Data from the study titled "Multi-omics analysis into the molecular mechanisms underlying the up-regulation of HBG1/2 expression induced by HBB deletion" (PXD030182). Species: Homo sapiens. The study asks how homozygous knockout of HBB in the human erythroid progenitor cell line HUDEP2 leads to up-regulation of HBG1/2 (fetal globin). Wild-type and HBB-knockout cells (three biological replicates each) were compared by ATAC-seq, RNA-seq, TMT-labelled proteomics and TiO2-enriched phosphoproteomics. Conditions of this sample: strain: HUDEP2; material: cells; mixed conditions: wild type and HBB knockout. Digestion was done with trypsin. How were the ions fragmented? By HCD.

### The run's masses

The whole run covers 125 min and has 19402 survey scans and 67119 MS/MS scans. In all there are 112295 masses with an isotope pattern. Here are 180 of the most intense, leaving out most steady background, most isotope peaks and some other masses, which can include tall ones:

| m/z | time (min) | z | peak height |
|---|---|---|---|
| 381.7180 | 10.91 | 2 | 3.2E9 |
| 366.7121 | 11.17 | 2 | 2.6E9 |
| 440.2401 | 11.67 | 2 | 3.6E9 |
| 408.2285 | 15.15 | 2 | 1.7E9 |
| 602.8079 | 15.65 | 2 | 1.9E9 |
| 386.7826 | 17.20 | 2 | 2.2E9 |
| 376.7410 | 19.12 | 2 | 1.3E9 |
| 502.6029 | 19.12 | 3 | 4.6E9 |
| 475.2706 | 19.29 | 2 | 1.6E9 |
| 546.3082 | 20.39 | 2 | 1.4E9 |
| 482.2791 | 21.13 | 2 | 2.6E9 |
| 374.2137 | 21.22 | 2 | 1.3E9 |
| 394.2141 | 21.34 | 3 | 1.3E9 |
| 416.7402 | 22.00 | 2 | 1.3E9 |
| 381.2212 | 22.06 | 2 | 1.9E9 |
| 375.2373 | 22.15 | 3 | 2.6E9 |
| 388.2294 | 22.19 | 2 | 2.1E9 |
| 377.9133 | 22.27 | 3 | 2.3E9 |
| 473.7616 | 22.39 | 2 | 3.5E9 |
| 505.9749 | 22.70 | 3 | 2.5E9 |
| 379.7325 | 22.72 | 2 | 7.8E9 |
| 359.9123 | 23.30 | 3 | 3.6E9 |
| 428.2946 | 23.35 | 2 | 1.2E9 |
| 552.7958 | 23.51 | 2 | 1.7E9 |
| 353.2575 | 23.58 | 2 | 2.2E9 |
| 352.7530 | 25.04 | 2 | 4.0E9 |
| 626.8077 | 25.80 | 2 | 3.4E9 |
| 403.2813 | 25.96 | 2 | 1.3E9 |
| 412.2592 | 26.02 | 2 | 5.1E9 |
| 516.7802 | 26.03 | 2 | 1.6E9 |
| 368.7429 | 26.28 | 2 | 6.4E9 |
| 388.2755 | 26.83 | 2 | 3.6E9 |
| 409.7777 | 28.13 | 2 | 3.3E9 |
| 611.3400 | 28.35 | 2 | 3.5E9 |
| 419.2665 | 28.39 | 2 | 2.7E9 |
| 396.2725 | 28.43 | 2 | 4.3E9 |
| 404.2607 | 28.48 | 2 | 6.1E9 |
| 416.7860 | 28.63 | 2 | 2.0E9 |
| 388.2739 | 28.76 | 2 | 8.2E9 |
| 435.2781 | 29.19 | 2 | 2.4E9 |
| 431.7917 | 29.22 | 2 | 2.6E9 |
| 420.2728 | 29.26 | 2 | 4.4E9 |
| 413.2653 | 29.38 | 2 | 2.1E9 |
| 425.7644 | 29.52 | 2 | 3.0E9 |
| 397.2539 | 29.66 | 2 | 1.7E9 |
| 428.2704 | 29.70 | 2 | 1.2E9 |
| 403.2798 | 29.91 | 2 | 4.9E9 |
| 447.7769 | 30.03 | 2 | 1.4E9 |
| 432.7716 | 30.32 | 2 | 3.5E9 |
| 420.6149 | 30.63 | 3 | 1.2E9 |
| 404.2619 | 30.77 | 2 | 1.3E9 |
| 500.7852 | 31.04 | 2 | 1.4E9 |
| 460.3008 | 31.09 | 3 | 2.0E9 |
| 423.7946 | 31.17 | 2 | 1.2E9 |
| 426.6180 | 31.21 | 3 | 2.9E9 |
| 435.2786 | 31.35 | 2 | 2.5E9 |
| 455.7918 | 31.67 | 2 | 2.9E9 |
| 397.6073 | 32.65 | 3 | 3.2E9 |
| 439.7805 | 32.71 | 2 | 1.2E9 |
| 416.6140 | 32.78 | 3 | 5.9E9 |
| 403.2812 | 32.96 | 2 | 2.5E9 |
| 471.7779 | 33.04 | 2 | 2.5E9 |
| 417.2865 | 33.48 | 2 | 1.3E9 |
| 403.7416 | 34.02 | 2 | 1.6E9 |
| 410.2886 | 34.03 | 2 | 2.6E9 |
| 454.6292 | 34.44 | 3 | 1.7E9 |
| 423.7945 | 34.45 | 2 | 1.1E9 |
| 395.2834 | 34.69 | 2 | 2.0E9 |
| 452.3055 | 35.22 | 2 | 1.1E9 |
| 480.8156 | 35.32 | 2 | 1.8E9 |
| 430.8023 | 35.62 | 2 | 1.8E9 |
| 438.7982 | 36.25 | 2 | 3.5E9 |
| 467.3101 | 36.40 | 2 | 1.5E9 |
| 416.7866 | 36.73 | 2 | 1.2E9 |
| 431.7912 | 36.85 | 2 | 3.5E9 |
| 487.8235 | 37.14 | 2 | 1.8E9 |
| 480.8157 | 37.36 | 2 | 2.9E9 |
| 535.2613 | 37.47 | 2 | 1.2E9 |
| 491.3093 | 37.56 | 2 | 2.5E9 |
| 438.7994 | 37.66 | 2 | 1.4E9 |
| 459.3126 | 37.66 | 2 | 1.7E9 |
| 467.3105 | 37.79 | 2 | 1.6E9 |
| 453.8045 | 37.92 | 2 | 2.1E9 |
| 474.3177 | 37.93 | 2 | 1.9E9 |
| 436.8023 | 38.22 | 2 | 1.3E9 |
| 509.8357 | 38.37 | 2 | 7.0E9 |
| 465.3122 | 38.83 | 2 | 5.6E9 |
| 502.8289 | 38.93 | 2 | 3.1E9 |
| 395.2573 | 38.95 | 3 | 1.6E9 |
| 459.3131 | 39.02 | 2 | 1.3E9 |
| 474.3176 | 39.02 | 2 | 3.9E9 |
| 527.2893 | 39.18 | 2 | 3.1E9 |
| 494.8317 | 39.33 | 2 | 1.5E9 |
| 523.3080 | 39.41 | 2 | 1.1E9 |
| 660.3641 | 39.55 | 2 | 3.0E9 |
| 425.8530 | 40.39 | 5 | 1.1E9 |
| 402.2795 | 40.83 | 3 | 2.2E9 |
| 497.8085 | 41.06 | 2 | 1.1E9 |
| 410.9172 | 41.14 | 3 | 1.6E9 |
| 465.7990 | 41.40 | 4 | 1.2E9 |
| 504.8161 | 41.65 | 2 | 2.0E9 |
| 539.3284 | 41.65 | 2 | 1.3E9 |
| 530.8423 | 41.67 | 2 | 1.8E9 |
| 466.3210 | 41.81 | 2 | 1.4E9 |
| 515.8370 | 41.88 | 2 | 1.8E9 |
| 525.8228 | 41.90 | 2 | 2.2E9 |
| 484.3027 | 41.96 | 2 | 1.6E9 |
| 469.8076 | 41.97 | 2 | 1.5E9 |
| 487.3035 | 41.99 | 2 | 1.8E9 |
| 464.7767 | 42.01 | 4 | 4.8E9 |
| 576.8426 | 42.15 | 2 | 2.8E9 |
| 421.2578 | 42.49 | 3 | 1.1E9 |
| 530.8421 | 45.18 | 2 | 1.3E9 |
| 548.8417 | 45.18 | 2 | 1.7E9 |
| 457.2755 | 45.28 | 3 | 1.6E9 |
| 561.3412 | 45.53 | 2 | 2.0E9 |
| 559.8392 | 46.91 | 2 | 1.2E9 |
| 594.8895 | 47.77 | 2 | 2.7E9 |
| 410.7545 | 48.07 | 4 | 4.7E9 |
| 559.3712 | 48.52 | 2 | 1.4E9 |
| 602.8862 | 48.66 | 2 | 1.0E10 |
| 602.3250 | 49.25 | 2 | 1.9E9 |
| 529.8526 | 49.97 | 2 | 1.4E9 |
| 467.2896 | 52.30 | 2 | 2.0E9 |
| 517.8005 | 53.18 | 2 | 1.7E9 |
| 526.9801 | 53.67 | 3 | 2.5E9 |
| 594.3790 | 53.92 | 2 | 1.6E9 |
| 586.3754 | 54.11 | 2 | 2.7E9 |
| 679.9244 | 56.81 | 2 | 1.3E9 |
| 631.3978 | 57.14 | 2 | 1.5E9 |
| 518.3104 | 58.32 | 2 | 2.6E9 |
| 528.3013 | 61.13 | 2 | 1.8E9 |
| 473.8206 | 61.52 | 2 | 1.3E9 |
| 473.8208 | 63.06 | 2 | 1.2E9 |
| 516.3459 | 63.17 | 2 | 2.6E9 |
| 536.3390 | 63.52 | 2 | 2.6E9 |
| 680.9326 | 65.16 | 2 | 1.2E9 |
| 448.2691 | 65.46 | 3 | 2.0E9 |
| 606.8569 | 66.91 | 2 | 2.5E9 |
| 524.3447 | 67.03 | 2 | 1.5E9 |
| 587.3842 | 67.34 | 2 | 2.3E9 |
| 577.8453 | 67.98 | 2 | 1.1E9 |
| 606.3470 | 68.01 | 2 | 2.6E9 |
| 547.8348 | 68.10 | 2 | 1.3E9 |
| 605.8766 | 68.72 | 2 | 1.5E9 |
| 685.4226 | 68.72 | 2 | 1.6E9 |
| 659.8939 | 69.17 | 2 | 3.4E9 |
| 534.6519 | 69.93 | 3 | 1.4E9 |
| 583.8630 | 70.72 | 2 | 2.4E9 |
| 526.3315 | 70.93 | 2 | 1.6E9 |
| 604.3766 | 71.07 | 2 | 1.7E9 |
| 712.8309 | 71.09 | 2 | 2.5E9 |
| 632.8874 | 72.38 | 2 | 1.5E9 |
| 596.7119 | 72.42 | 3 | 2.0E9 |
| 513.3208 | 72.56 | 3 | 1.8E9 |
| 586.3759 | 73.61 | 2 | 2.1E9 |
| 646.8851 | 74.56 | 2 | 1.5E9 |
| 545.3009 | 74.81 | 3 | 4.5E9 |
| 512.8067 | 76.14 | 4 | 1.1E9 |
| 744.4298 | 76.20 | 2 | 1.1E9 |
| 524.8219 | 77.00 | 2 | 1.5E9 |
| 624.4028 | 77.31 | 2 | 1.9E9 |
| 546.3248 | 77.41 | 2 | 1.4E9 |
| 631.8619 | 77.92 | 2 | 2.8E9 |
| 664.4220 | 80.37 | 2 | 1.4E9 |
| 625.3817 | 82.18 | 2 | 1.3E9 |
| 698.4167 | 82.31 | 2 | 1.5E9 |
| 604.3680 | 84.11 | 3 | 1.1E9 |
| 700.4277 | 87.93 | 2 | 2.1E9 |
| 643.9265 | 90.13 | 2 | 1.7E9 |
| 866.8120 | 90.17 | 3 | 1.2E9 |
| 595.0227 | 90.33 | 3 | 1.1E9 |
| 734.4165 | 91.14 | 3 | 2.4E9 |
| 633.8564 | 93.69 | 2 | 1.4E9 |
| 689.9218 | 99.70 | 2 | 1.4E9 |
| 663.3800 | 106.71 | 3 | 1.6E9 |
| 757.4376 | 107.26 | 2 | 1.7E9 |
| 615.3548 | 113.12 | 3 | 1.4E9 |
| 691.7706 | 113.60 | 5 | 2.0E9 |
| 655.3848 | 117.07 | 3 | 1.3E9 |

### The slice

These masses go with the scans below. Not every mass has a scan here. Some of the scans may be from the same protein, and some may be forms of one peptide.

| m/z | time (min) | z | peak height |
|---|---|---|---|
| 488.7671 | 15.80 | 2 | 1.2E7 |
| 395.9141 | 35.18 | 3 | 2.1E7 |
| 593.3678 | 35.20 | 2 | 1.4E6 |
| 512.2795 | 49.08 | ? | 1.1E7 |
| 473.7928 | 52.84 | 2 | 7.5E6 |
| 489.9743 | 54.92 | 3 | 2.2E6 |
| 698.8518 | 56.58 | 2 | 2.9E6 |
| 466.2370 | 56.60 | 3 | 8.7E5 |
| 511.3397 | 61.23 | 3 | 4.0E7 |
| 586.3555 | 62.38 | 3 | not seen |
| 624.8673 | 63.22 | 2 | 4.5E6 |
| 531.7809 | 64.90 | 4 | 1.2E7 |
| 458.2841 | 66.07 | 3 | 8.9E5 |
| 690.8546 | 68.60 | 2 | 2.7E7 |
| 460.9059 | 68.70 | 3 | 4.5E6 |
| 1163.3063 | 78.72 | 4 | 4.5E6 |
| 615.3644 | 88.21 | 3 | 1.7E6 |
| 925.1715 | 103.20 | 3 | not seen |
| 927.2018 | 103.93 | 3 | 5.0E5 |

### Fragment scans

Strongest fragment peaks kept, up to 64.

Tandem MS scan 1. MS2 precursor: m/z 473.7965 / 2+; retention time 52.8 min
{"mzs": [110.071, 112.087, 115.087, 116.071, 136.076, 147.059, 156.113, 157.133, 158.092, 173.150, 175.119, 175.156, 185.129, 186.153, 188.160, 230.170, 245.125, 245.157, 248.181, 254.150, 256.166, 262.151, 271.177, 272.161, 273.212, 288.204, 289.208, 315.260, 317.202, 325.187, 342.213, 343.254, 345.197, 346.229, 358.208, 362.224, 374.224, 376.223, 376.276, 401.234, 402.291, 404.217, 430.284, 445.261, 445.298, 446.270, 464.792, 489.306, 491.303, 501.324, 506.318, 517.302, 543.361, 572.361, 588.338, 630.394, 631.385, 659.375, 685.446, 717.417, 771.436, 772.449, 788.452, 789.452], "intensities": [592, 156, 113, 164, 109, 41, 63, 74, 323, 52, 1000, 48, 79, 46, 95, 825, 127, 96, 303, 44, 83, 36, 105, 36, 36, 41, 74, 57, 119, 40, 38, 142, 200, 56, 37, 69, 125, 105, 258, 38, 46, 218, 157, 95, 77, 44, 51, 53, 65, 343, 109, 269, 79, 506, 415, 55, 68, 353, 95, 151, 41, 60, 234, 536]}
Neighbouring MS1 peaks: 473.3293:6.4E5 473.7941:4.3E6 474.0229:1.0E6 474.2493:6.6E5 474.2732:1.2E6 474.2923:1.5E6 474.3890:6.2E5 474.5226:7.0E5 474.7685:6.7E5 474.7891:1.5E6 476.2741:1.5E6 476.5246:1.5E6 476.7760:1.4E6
Best hit: [+229.1629]-SLAALSR 98%
From: tRNA-splicing endonuclease subunit Sen2 (TSEN2, Q8NCE0)
Peak assignments: imm. R-NH3 (112.087); y1-NH3 (158.092); y1 (175.119); intact tag (230.170); y2-NH3 (245.125); int ALS-H2O (254.150); int LAA (256.166); y2 (262.151); int ALS (272.161); a1 (289.208); b1 (317.202); y3-NH3 (358.208); a2 (402.291); b2 (430.284); y4 (446.270); precursor-H2O^2+ (464.792); b3 (501.324); b4 (572.361); y6 (630.394); b5 (685.446)

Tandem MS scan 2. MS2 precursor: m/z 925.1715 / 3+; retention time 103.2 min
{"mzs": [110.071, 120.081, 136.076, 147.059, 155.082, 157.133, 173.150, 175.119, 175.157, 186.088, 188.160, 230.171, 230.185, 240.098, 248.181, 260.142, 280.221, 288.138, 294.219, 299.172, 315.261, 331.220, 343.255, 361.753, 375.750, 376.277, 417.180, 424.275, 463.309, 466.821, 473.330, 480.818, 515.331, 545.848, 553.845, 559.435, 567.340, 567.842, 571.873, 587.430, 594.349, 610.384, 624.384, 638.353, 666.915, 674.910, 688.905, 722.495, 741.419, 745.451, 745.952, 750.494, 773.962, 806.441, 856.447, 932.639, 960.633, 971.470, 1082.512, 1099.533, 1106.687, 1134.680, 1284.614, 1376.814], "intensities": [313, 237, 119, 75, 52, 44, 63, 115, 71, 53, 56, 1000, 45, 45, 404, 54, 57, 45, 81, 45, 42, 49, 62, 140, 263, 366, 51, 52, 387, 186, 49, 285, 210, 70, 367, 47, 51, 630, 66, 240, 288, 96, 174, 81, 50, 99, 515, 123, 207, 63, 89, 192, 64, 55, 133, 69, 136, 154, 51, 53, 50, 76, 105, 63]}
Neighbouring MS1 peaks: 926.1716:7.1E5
Best hit: [+229.1629]-K[+229.1629]YPIC[+71.0371]IELGQQDDFMSK[+229.1629] 90%
From: Testis-expressed protein 2 (TEX2, Q8IWB9)
Peak assignments: imm. F (120.081); imm. Y (136.076); int GQ (186.088); intact tag (230.171); int IC[+71.0371]-CO (260.142); int IC[+71.0371] (288.138); b1^2+ (294.219); int LGQ (299.172); b2^2+ (375.750); y1 (376.277); int C[+71.0371]IE (417.180); b3^2+ (424.275); y2 (463.309); b4^2+ (480.818); a1 (559.435); b5^2+ (567.842); b1 (587.430); y3 (594.349); b6^2+ (624.384); b7^2+ (688.905); a2 (722.495); y4 (741.419); b8^2+ (745.451); b8^2+ iso1 (745.952); b2 (750.494); b9^2+ (773.962); y5 (856.447); a4 (932.639); b4 (960.633); y6 (971.470); y7-NH3 (1082.512); y7 (1099.533); a5 (1106.687); b5 (1134.680); y9 (1284.614); b7 (1376.814)

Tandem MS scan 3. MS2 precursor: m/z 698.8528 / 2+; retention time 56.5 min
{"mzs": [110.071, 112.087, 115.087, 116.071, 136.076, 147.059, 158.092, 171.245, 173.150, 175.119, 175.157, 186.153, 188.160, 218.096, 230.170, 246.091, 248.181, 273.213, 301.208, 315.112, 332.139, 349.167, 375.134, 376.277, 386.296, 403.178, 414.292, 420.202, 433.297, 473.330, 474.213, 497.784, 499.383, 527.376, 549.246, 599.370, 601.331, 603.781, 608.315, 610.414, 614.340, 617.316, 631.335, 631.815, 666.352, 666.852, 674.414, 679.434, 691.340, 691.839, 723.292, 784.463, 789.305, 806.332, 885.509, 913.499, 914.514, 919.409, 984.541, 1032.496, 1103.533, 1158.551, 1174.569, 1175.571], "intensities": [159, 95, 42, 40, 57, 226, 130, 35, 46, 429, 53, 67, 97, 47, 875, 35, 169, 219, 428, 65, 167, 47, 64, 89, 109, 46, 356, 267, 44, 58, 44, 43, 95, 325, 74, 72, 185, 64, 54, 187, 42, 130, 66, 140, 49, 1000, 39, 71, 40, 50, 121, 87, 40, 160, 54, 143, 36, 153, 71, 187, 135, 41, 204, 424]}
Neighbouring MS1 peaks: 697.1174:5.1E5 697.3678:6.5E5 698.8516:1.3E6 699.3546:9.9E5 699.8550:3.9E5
Best hit: [+229.1629]-ALLM[+15.9949]C[+71.0371]EAC[+71.0371]R 90%
From: Replication factor C subunit 3 (RFC3, P40938)
Peak assignments: imm. R-NH3 (112.087); y1-NH3 (158.092); y1 (175.119); intact tag (230.170); a1 (273.213); b1 (301.208); y2-NH3 (332.139); y2 (349.167); int C[+71.0371]EA (375.134); a2 (386.296); y3-NH3 (403.178); b2 (414.292); y3 (420.202); a3 (499.383); b3 (527.376); y4 (549.246); b4-CH4SO (610.414); precursor-CH4SO^2+ (666.852); b4 (674.414); y5 (723.292); b5-CH4SO (784.463); y6-CH4SO (806.332); b6-CH4SO (913.499); y7-CH4SO (919.409); b7-CH4SO (984.541); y8-CH4SO (1032.496)

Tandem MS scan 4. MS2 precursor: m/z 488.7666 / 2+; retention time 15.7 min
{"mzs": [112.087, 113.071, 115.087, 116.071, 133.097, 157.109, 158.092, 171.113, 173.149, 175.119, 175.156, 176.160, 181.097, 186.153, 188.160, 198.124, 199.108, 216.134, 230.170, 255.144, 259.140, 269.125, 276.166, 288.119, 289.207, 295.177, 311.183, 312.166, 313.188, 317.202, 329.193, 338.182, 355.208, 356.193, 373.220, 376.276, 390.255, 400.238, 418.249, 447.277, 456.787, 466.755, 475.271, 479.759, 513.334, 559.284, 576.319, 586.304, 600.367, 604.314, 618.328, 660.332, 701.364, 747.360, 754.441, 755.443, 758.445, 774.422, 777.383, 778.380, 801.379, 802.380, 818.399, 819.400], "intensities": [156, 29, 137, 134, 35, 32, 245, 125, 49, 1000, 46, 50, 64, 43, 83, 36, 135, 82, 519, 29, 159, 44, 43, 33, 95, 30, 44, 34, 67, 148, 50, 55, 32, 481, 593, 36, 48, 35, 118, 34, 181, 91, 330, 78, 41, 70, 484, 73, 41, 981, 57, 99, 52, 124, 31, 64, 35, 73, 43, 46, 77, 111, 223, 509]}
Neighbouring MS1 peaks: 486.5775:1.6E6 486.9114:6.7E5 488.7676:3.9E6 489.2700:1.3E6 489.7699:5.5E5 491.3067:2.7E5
Best hit: [+229.1629]-STGEPTR 99%
From: Testis-expressed protein 2 (TEX2, Q8IWB9)
Peak assignments: imm. R-NH3 (112.087); y1-H2O (157.109); y1-NH3 (158.092); int PT-CO (171.113); y1 (175.119); int PT-H2O (181.097); int PT (199.108); intact tag (230.170); y2-NH3 (259.140); y2 (276.166); int TGE (288.119); a1 (289.207); b1 (317.202); y3-H2O (355.208); y3-NH3 (356.193); y3 (373.220); a2 (390.255); b2-H2O (400.238); b2 (418.249); a3 (447.277); b3 (475.271); precursor-H2O^2+ (479.759); y5 (559.284); a4 (576.319); b4-H2O (586.304); b4 (604.314); y6 (660.332); b5 (701.364)

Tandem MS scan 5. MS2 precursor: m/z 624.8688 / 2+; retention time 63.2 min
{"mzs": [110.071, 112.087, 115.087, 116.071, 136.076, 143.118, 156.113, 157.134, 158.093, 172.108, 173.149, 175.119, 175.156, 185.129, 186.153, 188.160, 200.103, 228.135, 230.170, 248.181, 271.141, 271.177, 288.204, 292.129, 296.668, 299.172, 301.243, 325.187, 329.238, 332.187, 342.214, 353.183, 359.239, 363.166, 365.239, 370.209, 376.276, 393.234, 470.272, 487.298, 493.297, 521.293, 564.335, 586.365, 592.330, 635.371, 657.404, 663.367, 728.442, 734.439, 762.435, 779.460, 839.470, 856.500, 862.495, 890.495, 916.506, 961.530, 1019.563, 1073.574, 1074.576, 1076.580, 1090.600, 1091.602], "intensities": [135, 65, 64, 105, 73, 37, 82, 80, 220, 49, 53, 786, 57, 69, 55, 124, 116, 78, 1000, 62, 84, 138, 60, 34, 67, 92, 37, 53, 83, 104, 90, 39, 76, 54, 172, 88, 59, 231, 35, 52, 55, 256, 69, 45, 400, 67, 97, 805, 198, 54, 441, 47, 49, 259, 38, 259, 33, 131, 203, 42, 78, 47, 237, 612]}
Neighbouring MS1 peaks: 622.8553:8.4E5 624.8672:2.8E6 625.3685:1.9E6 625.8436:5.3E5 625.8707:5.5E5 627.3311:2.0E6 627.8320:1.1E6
Best hit: [+229.1629]-YQAAVQALR 99%
From: Serine hydroxymethyltransferase, cytosolic (SHMT1, P34896)
Peak assignments: imm. R-NH3 (112.087); imm. Y (136.076); int AL-CO (157.134); y1-NH3 (158.093); int QA-CO (172.108); y1 (175.119); int AL (185.129); int QA (200.103); int VQ (228.135); intact tag (230.170); int QAA (271.141); y2-NH3 (271.177); y2 (288.204); int AVQ (299.172); y3-NH3 (342.214); y3 (359.239); a1 (365.239); int QAAV (370.209); b1 (393.234); y4-NH3 (470.272); y4 (487.298); a2 (493.297); b2 (521.293); a3 (564.335); y5 (586.365); b3 (592.330); a4 (635.371); y6 (657.404); b4 (663.367); y7 (728.442); a5 (734.439); b5 (762.435); y8-NH3 (839.470); y8 (856.500); a6 (862.495); b6 (890.495); b7 (961.530)

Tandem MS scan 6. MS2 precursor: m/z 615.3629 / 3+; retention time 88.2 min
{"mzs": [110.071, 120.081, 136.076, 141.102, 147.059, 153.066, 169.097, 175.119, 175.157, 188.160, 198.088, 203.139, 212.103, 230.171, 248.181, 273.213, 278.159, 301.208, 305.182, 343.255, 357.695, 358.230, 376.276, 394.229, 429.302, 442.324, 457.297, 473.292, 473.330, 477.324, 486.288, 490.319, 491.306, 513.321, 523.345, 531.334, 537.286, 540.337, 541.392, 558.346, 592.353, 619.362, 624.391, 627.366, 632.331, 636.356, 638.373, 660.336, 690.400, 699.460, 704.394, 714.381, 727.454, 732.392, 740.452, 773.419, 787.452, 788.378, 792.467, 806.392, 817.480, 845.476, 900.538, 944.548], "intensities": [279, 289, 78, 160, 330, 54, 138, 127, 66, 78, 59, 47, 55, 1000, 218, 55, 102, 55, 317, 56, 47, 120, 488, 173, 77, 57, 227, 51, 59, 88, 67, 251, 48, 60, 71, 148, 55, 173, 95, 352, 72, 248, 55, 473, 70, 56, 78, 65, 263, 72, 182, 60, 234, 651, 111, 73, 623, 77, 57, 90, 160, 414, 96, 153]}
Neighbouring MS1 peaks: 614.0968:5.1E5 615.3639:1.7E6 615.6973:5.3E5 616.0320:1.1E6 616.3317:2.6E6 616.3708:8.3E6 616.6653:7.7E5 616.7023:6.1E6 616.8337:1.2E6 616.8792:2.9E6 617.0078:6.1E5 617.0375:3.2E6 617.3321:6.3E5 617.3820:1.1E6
Best hit: [+229.1629]-AGVTC[+71.0371]IVLPAENK[+229.1629] 90%
From: Lon protease homolog, mitochondrial (LONP1, P36776)
Peak assignments: int PA-CO (141.102); int PA (169.097); intact tag (230.171); a1 (273.213); b1 (301.208); b2 (358.230); y1 (376.276); y5^2+ (394.229); a3 (429.302); b3 (457.297); y2-NH3 (473.292); y2 (490.319); y7-H2O^2+ (491.306); b4-H2O (540.337); b4 (558.346); y3 (619.362); y4 (690.400); a5 (704.394); b5-H2O (714.381); b5 (732.392); y5 (787.452); a6 (817.480); b6 (845.476); y6 (900.538); b7 (944.548)

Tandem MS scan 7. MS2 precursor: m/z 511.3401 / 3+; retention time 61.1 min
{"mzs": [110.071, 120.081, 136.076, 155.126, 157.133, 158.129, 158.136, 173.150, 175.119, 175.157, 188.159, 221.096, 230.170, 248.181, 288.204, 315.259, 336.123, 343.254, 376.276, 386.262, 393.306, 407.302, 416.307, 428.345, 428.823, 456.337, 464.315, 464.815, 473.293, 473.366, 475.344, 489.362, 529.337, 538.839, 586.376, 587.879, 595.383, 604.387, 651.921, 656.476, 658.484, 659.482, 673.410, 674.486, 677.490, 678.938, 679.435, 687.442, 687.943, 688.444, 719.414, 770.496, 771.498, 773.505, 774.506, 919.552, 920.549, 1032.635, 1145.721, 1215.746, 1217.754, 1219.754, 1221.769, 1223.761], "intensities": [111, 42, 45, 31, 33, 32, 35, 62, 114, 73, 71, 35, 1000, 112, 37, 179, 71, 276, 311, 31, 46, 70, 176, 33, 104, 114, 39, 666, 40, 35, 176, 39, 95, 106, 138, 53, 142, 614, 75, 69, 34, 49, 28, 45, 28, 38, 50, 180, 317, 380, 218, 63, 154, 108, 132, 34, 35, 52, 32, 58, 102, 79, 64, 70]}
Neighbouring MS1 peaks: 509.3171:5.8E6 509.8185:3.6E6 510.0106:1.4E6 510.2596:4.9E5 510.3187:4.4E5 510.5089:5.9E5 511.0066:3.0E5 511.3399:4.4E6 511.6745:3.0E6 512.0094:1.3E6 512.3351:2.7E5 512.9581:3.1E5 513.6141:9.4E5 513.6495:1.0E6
Best hit: [+229.1629]-IIK[+229.1629]DDIK[+229.1629] 99%
From: Nesprin-2 (SYNE2, Q8WXH0)
Peak assignments: intact tag (230.170); a1 (315.259); b1 (343.254); y1 (376.276); b3^2+ (407.302); a2 (428.345); b2 (456.337); b4^2+ (464.815); y2 (489.362); y5^2+ (538.839); y3-H2O (586.376); y6^2+ (595.383); y3 (604.387); y4 (719.414)

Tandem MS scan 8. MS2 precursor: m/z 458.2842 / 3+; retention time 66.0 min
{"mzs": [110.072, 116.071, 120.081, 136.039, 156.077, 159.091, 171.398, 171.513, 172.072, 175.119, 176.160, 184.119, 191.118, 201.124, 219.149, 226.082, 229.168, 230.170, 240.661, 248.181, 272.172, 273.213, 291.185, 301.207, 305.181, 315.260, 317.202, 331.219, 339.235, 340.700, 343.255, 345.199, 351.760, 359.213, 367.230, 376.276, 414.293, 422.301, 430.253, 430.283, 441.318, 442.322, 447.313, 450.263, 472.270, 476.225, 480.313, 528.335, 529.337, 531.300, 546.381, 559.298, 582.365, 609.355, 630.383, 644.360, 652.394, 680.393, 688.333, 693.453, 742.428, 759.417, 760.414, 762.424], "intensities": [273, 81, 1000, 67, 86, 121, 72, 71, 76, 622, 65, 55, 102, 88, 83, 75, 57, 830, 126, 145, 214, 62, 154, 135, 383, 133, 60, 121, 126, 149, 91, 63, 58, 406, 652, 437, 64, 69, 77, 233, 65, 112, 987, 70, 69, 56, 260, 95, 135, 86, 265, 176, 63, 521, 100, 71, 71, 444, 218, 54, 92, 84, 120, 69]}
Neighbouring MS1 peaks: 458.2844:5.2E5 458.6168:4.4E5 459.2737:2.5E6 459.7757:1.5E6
Best hit: [+229.1629]-HLEAFVAK[+229.1629] 99%
From: Replication factor C subunit 3 (RFC3, P40938)
Peak assignments: imm. H (110.072); imm. F (120.081); b1^2+ (184.119); intact tag (230.170); b2^2+ (240.661); b3^2+ (305.181); a1 (339.235); b4^2+ (340.700); b1 (367.230); y1 (376.276); y2-NH3 (430.283); y2 (447.313); b2 (480.313); y3 (546.381); b3 (609.355); a4 (652.394); b4 (680.393); y4 (693.453)

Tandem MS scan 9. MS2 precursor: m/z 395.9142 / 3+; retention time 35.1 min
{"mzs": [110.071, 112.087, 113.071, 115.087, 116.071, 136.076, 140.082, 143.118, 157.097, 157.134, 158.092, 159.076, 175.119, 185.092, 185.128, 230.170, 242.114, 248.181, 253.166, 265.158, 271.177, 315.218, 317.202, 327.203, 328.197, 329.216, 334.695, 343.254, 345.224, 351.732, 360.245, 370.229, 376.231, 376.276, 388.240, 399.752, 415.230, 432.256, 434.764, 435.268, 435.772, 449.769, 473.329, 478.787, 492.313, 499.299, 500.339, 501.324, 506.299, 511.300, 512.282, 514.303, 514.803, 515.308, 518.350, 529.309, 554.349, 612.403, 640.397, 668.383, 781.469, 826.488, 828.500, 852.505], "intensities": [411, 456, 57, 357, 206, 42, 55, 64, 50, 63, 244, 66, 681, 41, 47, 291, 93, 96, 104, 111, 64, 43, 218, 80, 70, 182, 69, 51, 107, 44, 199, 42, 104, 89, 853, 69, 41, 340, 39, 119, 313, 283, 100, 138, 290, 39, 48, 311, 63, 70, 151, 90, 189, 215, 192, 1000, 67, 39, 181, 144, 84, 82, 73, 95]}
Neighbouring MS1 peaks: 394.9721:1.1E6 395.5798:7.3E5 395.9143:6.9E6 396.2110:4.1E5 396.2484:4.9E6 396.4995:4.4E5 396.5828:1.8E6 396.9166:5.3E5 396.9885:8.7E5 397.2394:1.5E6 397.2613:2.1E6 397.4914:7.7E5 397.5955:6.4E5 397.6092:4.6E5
Best hit: [+229.1629]-SALRPSGLR 99%
From: Serine hydroxymethyltransferase, cytosolic (SHMT1, P34896)
Peak assignments: imm. R-NH3 (112.087); int PS-CO (157.097); int AL-CO (157.134); y1-NH3 (158.092); y1 (175.119); int PS (185.092); int AL (185.128); intact tag (230.170); int PSG (242.114); y5^2+ (265.158); y2-NH3 (271.177); b1 (317.202); y3-NH3 (328.197); b4^2+ (329.216); y6-NH3^2+ (334.695); y3 (345.224); a2 (360.245); b2-H2O (370.229); b2 (388.240); y7^2+ (399.752); y4-NH3 (415.230); y4 (432.256); y8^2+ (435.268); b7^2+ (449.769); a3 (473.329); b3 (501.324); y5-H2O (511.300); y5-NH3 (512.282); y5 (529.309); b4-NH3 (640.397); y6-NH3 (668.383); y7-NH3 (781.469); y8-NH3 (852.505)

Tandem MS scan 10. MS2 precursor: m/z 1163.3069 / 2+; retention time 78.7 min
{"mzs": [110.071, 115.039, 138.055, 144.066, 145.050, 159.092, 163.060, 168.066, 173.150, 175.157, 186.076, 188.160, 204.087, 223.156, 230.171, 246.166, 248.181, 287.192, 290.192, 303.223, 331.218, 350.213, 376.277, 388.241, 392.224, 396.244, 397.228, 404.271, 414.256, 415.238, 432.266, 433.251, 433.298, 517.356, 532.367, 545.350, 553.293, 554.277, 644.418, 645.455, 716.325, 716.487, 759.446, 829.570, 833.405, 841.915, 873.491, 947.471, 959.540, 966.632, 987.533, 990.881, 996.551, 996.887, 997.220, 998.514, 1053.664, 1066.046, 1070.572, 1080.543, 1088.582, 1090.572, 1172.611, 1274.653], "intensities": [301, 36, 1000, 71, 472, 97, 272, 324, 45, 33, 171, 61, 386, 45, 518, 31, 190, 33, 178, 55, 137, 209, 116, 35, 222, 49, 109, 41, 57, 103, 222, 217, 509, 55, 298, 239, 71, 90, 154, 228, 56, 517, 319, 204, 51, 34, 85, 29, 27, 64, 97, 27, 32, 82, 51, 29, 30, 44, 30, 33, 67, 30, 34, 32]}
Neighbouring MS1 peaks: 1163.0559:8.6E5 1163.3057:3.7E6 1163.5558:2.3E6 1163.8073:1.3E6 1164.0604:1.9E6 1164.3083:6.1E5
Best hit: none found

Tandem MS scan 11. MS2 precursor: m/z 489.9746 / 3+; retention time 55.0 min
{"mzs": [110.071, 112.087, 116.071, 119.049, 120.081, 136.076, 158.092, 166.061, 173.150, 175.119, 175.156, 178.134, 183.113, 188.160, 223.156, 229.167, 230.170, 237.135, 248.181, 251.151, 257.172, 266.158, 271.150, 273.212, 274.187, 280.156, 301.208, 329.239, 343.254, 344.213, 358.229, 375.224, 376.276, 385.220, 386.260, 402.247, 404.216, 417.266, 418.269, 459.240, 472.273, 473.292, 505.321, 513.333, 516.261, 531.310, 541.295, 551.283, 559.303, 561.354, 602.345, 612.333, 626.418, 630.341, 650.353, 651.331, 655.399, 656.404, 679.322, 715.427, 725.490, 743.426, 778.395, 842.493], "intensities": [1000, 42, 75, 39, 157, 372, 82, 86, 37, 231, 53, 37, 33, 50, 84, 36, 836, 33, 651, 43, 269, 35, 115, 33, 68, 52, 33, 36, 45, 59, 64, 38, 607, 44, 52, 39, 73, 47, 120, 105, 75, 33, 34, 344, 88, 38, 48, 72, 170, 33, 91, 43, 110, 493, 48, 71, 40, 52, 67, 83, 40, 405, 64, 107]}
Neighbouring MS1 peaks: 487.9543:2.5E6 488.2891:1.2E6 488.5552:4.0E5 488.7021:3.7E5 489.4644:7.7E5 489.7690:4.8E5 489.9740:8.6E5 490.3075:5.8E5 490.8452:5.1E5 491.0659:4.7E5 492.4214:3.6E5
Best hit: [+229.1629]-QNSALVIHK[+229.1629] 99%
From: Zinc finger protein 808 (ZNF808, Q8N4W9) (or a close relative)
Peak assignments: imm. H (110.071); int IH-CO (223.156); intact tag (230.170); int IH (251.151); y2^2+ (257.172); b1 (358.229); y1 (376.276); b2 (472.273); y2 (513.333); a3 (531.310); b3-H2O (541.295); b3 (559.303); a4 (602.345); b4-H2O (612.333); y3 (626.418); b4 (630.341); a5 (715.427); y4 (725.490); b5 (743.426); b6 (842.493)

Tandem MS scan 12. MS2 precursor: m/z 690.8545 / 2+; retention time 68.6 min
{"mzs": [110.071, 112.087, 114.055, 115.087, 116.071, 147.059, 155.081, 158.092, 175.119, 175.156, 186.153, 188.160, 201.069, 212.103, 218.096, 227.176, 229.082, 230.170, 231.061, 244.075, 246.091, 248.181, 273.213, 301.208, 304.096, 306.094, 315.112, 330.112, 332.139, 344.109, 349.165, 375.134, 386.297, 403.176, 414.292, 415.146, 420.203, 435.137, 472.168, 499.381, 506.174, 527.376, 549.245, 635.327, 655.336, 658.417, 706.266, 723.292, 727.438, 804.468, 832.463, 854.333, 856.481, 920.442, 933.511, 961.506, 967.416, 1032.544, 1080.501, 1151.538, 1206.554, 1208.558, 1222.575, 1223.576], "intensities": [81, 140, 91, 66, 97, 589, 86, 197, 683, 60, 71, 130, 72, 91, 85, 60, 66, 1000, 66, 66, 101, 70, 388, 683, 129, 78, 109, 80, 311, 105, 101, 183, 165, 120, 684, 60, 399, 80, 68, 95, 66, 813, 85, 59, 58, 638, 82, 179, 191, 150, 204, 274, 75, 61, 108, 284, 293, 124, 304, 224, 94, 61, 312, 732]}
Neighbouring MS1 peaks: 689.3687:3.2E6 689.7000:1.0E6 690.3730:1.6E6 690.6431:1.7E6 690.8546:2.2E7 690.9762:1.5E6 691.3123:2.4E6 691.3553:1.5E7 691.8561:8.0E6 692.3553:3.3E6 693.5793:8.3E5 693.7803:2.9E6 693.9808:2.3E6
Against scan 3, this peptide measures about 16.00 Da lighter. Recurring here: that scan's b1, b2, b3, y1, y2, y3, y4 and y5. Moved by the same mass: scan 3's b4 to 658.417.
Best hit: [+229.1629]-ALLMC[+71.0371]EAC[+71.0371]R 90%
From: Replication factor C subunit 3 (RFC3, P40938)
Peak assignments: imm. R-NH3 (112.087); y1-NH3 (158.092); y1 (175.119); int AC[+71.0371]-CO (218.096); int LL (227.176); intact tag (230.170); int AC[+71.0371] (246.091); a1 (273.213); b1 (301.208); int C[+71.0371]E (304.096); int MC[+71.0371] (306.094); y2-NH3 (332.139); y2 (349.165); int C[+71.0371]EA (375.134); a2 (386.297); y3-NH3 (403.176); b2 (414.292); y3 (420.203); int MC[+71.0371]E (435.137); a3 (499.381); int MC[+71.0371]EA (506.174); b3 (527.376); y4 (549.245); b4 (658.417); y5-NH3 (706.266); y5 (723.292); a5 (804.468); b5 (832.463); y6 (854.333); a6 (933.511); b6 (961.506); y7 (967.416); b7 (1032.544); y8 (1080.501)

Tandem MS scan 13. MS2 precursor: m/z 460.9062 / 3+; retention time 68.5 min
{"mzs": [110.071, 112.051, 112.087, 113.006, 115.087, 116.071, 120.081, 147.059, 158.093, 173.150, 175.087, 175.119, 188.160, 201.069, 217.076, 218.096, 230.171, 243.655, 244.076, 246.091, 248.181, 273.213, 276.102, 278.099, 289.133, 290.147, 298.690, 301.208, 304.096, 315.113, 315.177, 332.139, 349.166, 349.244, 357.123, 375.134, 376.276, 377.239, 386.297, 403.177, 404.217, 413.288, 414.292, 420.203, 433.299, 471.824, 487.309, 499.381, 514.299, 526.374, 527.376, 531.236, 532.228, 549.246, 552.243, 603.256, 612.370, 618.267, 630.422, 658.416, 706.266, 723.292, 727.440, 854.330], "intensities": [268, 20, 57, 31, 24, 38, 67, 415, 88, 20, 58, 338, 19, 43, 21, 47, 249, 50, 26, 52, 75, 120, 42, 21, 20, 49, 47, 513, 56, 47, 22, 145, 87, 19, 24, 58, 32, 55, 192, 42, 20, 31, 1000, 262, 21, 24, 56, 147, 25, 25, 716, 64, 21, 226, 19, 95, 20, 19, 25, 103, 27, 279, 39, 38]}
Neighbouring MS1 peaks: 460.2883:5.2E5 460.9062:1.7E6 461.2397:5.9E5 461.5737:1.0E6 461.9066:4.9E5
The same neutral mass as scan 12, in a different charge state and at about the same time. Recurring here: that scan's b3, b4, y1, y2, y3, y4, y5 and y6.
Best hit: [+229.1629]-ALLMC[+71.0371]EAC[+71.0371]R 90%
From: Replication factor C subunit 3 (RFC3, P40938)
Peak assignments: imm. R-NH3 (112.087); y1-NH3 (158.093); y2^2+ (175.087); y1 (175.119); int AC[+71.0371]-CO (218.096); intact tag (230.171); int AC[+71.0371] (246.091); a1 (273.213); int C[+71.0371]E-CO (276.102); b1 (301.208); int C[+71.0371]E (304.096); y2-NH3 (332.139); y2 (349.166); int C[+71.0371]EA-H2O (357.123); int C[+71.0371]EA (375.134); a2 (386.297); y3-NH3 (403.177); b2 (414.292); y3 (420.203); a3 (499.381); b3 (527.376); y4-H2O (531.236); y4 (549.246); a4 (630.422); b4 (658.416); y5-NH3 (706.266); y5 (723.292); y6 (854.330)

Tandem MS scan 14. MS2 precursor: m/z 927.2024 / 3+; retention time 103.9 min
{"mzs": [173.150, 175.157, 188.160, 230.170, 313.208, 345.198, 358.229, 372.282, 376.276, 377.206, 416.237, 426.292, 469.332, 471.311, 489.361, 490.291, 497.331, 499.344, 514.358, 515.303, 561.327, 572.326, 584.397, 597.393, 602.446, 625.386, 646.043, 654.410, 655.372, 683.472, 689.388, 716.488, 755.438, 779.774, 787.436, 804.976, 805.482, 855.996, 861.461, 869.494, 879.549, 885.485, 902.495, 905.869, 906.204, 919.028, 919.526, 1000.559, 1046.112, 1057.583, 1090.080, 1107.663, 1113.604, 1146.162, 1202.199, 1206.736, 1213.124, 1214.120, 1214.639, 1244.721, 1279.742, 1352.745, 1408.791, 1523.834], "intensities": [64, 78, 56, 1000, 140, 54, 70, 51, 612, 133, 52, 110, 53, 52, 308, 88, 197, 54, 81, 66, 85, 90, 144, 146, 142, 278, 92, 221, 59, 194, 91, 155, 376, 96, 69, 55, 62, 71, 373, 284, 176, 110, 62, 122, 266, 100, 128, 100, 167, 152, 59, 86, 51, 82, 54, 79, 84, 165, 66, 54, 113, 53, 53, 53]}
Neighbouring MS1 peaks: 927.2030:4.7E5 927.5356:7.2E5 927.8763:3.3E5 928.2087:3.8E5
Best hit: [+229.1629]-M[+15.9949]LAQPLK[+229.1629]DSDVEVYNIIK[+229.1629] 99%
From: Serine hydroxymethyltransferase, cytosolic (SHMT1, P34896)
Peak assignments: intact tag (230.170); y1 (376.276); b1 (377.206); b2-CH4SO (426.292); y2 (489.361); b2 (490.291); b3-CH4SO (497.331); b3 (561.327); y3 (602.446); b4-CH4SO (625.386); b4 (689.388); y4 (716.488); b10^2+ (787.436); y5 (879.549); int PLK[+229.1629]DSD (885.485); precursor-CH4SO^3+ (905.869); precursor-CH4SO^3+ iso1 (906.204); y14^2+ (1046.112); y7 (1107.663); y17^2+ (1202.199); y8 (1206.736); y10 (1408.791)

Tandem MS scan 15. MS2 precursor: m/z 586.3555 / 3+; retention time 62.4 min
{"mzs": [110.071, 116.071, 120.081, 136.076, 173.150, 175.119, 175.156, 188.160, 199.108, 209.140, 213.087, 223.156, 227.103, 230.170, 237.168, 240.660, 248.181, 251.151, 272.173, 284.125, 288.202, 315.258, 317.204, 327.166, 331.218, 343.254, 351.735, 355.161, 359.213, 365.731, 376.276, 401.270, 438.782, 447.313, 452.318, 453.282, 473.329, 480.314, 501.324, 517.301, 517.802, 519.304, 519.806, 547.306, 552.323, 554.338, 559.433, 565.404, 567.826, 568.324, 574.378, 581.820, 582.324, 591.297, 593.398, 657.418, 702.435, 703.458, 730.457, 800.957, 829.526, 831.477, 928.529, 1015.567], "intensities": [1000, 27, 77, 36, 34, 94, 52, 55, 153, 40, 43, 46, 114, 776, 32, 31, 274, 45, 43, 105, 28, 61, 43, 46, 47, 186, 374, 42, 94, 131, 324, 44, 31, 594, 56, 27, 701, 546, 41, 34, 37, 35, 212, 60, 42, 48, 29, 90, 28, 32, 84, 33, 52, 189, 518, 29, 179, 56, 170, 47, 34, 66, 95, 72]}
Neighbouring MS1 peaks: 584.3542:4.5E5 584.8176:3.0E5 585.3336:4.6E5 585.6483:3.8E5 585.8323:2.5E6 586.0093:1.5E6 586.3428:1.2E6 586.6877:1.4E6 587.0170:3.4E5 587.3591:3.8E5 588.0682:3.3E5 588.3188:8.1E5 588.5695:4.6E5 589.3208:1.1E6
Best hit: [+229.1629]-IHLHVPEGATPK[+229.1629] 99%
From: Lon protease homolog, mitochondrial (LONP1, P36776)
Peak assignments: imm. H (110.071); int TP (199.108); int HL-CO (223.156); int PE (227.103); intact tag (230.170); y2^2+ (237.168); b2^2+ (240.660); int HL (251.151); int PEG (284.125); a1 (315.258); int GATP (327.166); b1 (343.254); int PEGA (355.161); b4^2+ (365.731); y1 (376.276); a2 (452.318); y2 (473.329); b2 (480.314); b7-H2O^2+ (519.304); a3 (565.404); y3 (574.378); b3 (593.398); y5 (702.435); b4 (730.457); b5 (829.526); y6 (831.477); y7 (928.529)

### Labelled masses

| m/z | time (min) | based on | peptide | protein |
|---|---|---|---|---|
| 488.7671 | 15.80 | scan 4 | [+229.1629]-STGEPTR | TEX2 |
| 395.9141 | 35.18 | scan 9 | [+229.1629]-SALRPSGLR | SHMT1 |
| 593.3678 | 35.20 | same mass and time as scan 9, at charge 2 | [+229.1629]-SALRPSGLR | SHMT1 |
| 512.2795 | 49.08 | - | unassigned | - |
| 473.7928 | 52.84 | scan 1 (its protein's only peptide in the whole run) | [+229.1629]-SLAALSR | TSEN2 (rests on one peptide) |
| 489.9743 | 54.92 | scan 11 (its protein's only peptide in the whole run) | [+229.1629]-QNSALVIHK[+229.1629] | ZNF808 (or a close relative) (rests on one peptide) |
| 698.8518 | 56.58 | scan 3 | [+229.1629]-ALLM[+15.9949]C[+71.0371]EAC[+71.0371]R | RFC3 |
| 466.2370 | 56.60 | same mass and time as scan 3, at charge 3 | [+229.1629]-ALLM[+15.9949]C[+71.0371]EAC[+71.0371]R | RFC3 |
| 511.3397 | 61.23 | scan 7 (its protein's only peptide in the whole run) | [+229.1629]-IIK[+229.1629]DDIK[+229.1629] | SYNE2 (rests on one peptide) |
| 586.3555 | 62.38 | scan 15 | [+229.1629]-IHLHVPEGATPK[+229.1629] | LONP1 |
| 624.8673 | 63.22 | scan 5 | [+229.1629]-YQAAVQALR | SHMT1 |
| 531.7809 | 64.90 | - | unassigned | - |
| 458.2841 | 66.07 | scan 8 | [+229.1629]-HLEAFVAK[+229.1629] | RFC3 |
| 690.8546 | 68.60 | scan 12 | [+229.1629]-ALLMC[+71.0371]EAC[+71.0371]R | RFC3 |
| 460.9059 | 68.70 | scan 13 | [+229.1629]-ALLMC[+71.0371]EAC[+71.0371]R | RFC3 |
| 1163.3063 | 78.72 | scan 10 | unassigned | - |
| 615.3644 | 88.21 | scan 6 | [+229.1629]-AGVTC[+71.0371]IVLPAENK[+229.1629] | LONP1 |
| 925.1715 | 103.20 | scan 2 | [+229.1629]-K[+229.1629]YPIC[+71.0371]IELGQQDDFMSK[+229.1629] | TEX2 |
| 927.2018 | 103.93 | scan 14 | [+229.1629]-M[+15.9949]LAQPLK[+229.1629]DSDVEVYNIIK[+229.1629] | SHMT1 |

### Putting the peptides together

- Scans 2 and 4: 2 peptides of Testis-expressed protein 2 (TEX2, Q8IWB9). These scans cover residues 372-378 and 632-648 of its 1127 residues.
- Scans 3, 8, 12 and 13: 2 peptides of Replication factor C subunit 3 (RFC3, P40938). These scans cover residues 226-234 and 331-338 of its 356 residues.
- Scans 5, 9 and 14: 3 peptides of Serine hydroxymethyltransferase, cytosolic (SHMT1, P34896). These scans cover residues 21-38, 394-402 and 457-465 of its 483 residues.
- Scans 6 and 15: 2 peptides of Lon protease homolog, mitochondrial (LONP1, P36776). These scans cover residues 840-851 and 905-917 of its 959 residues.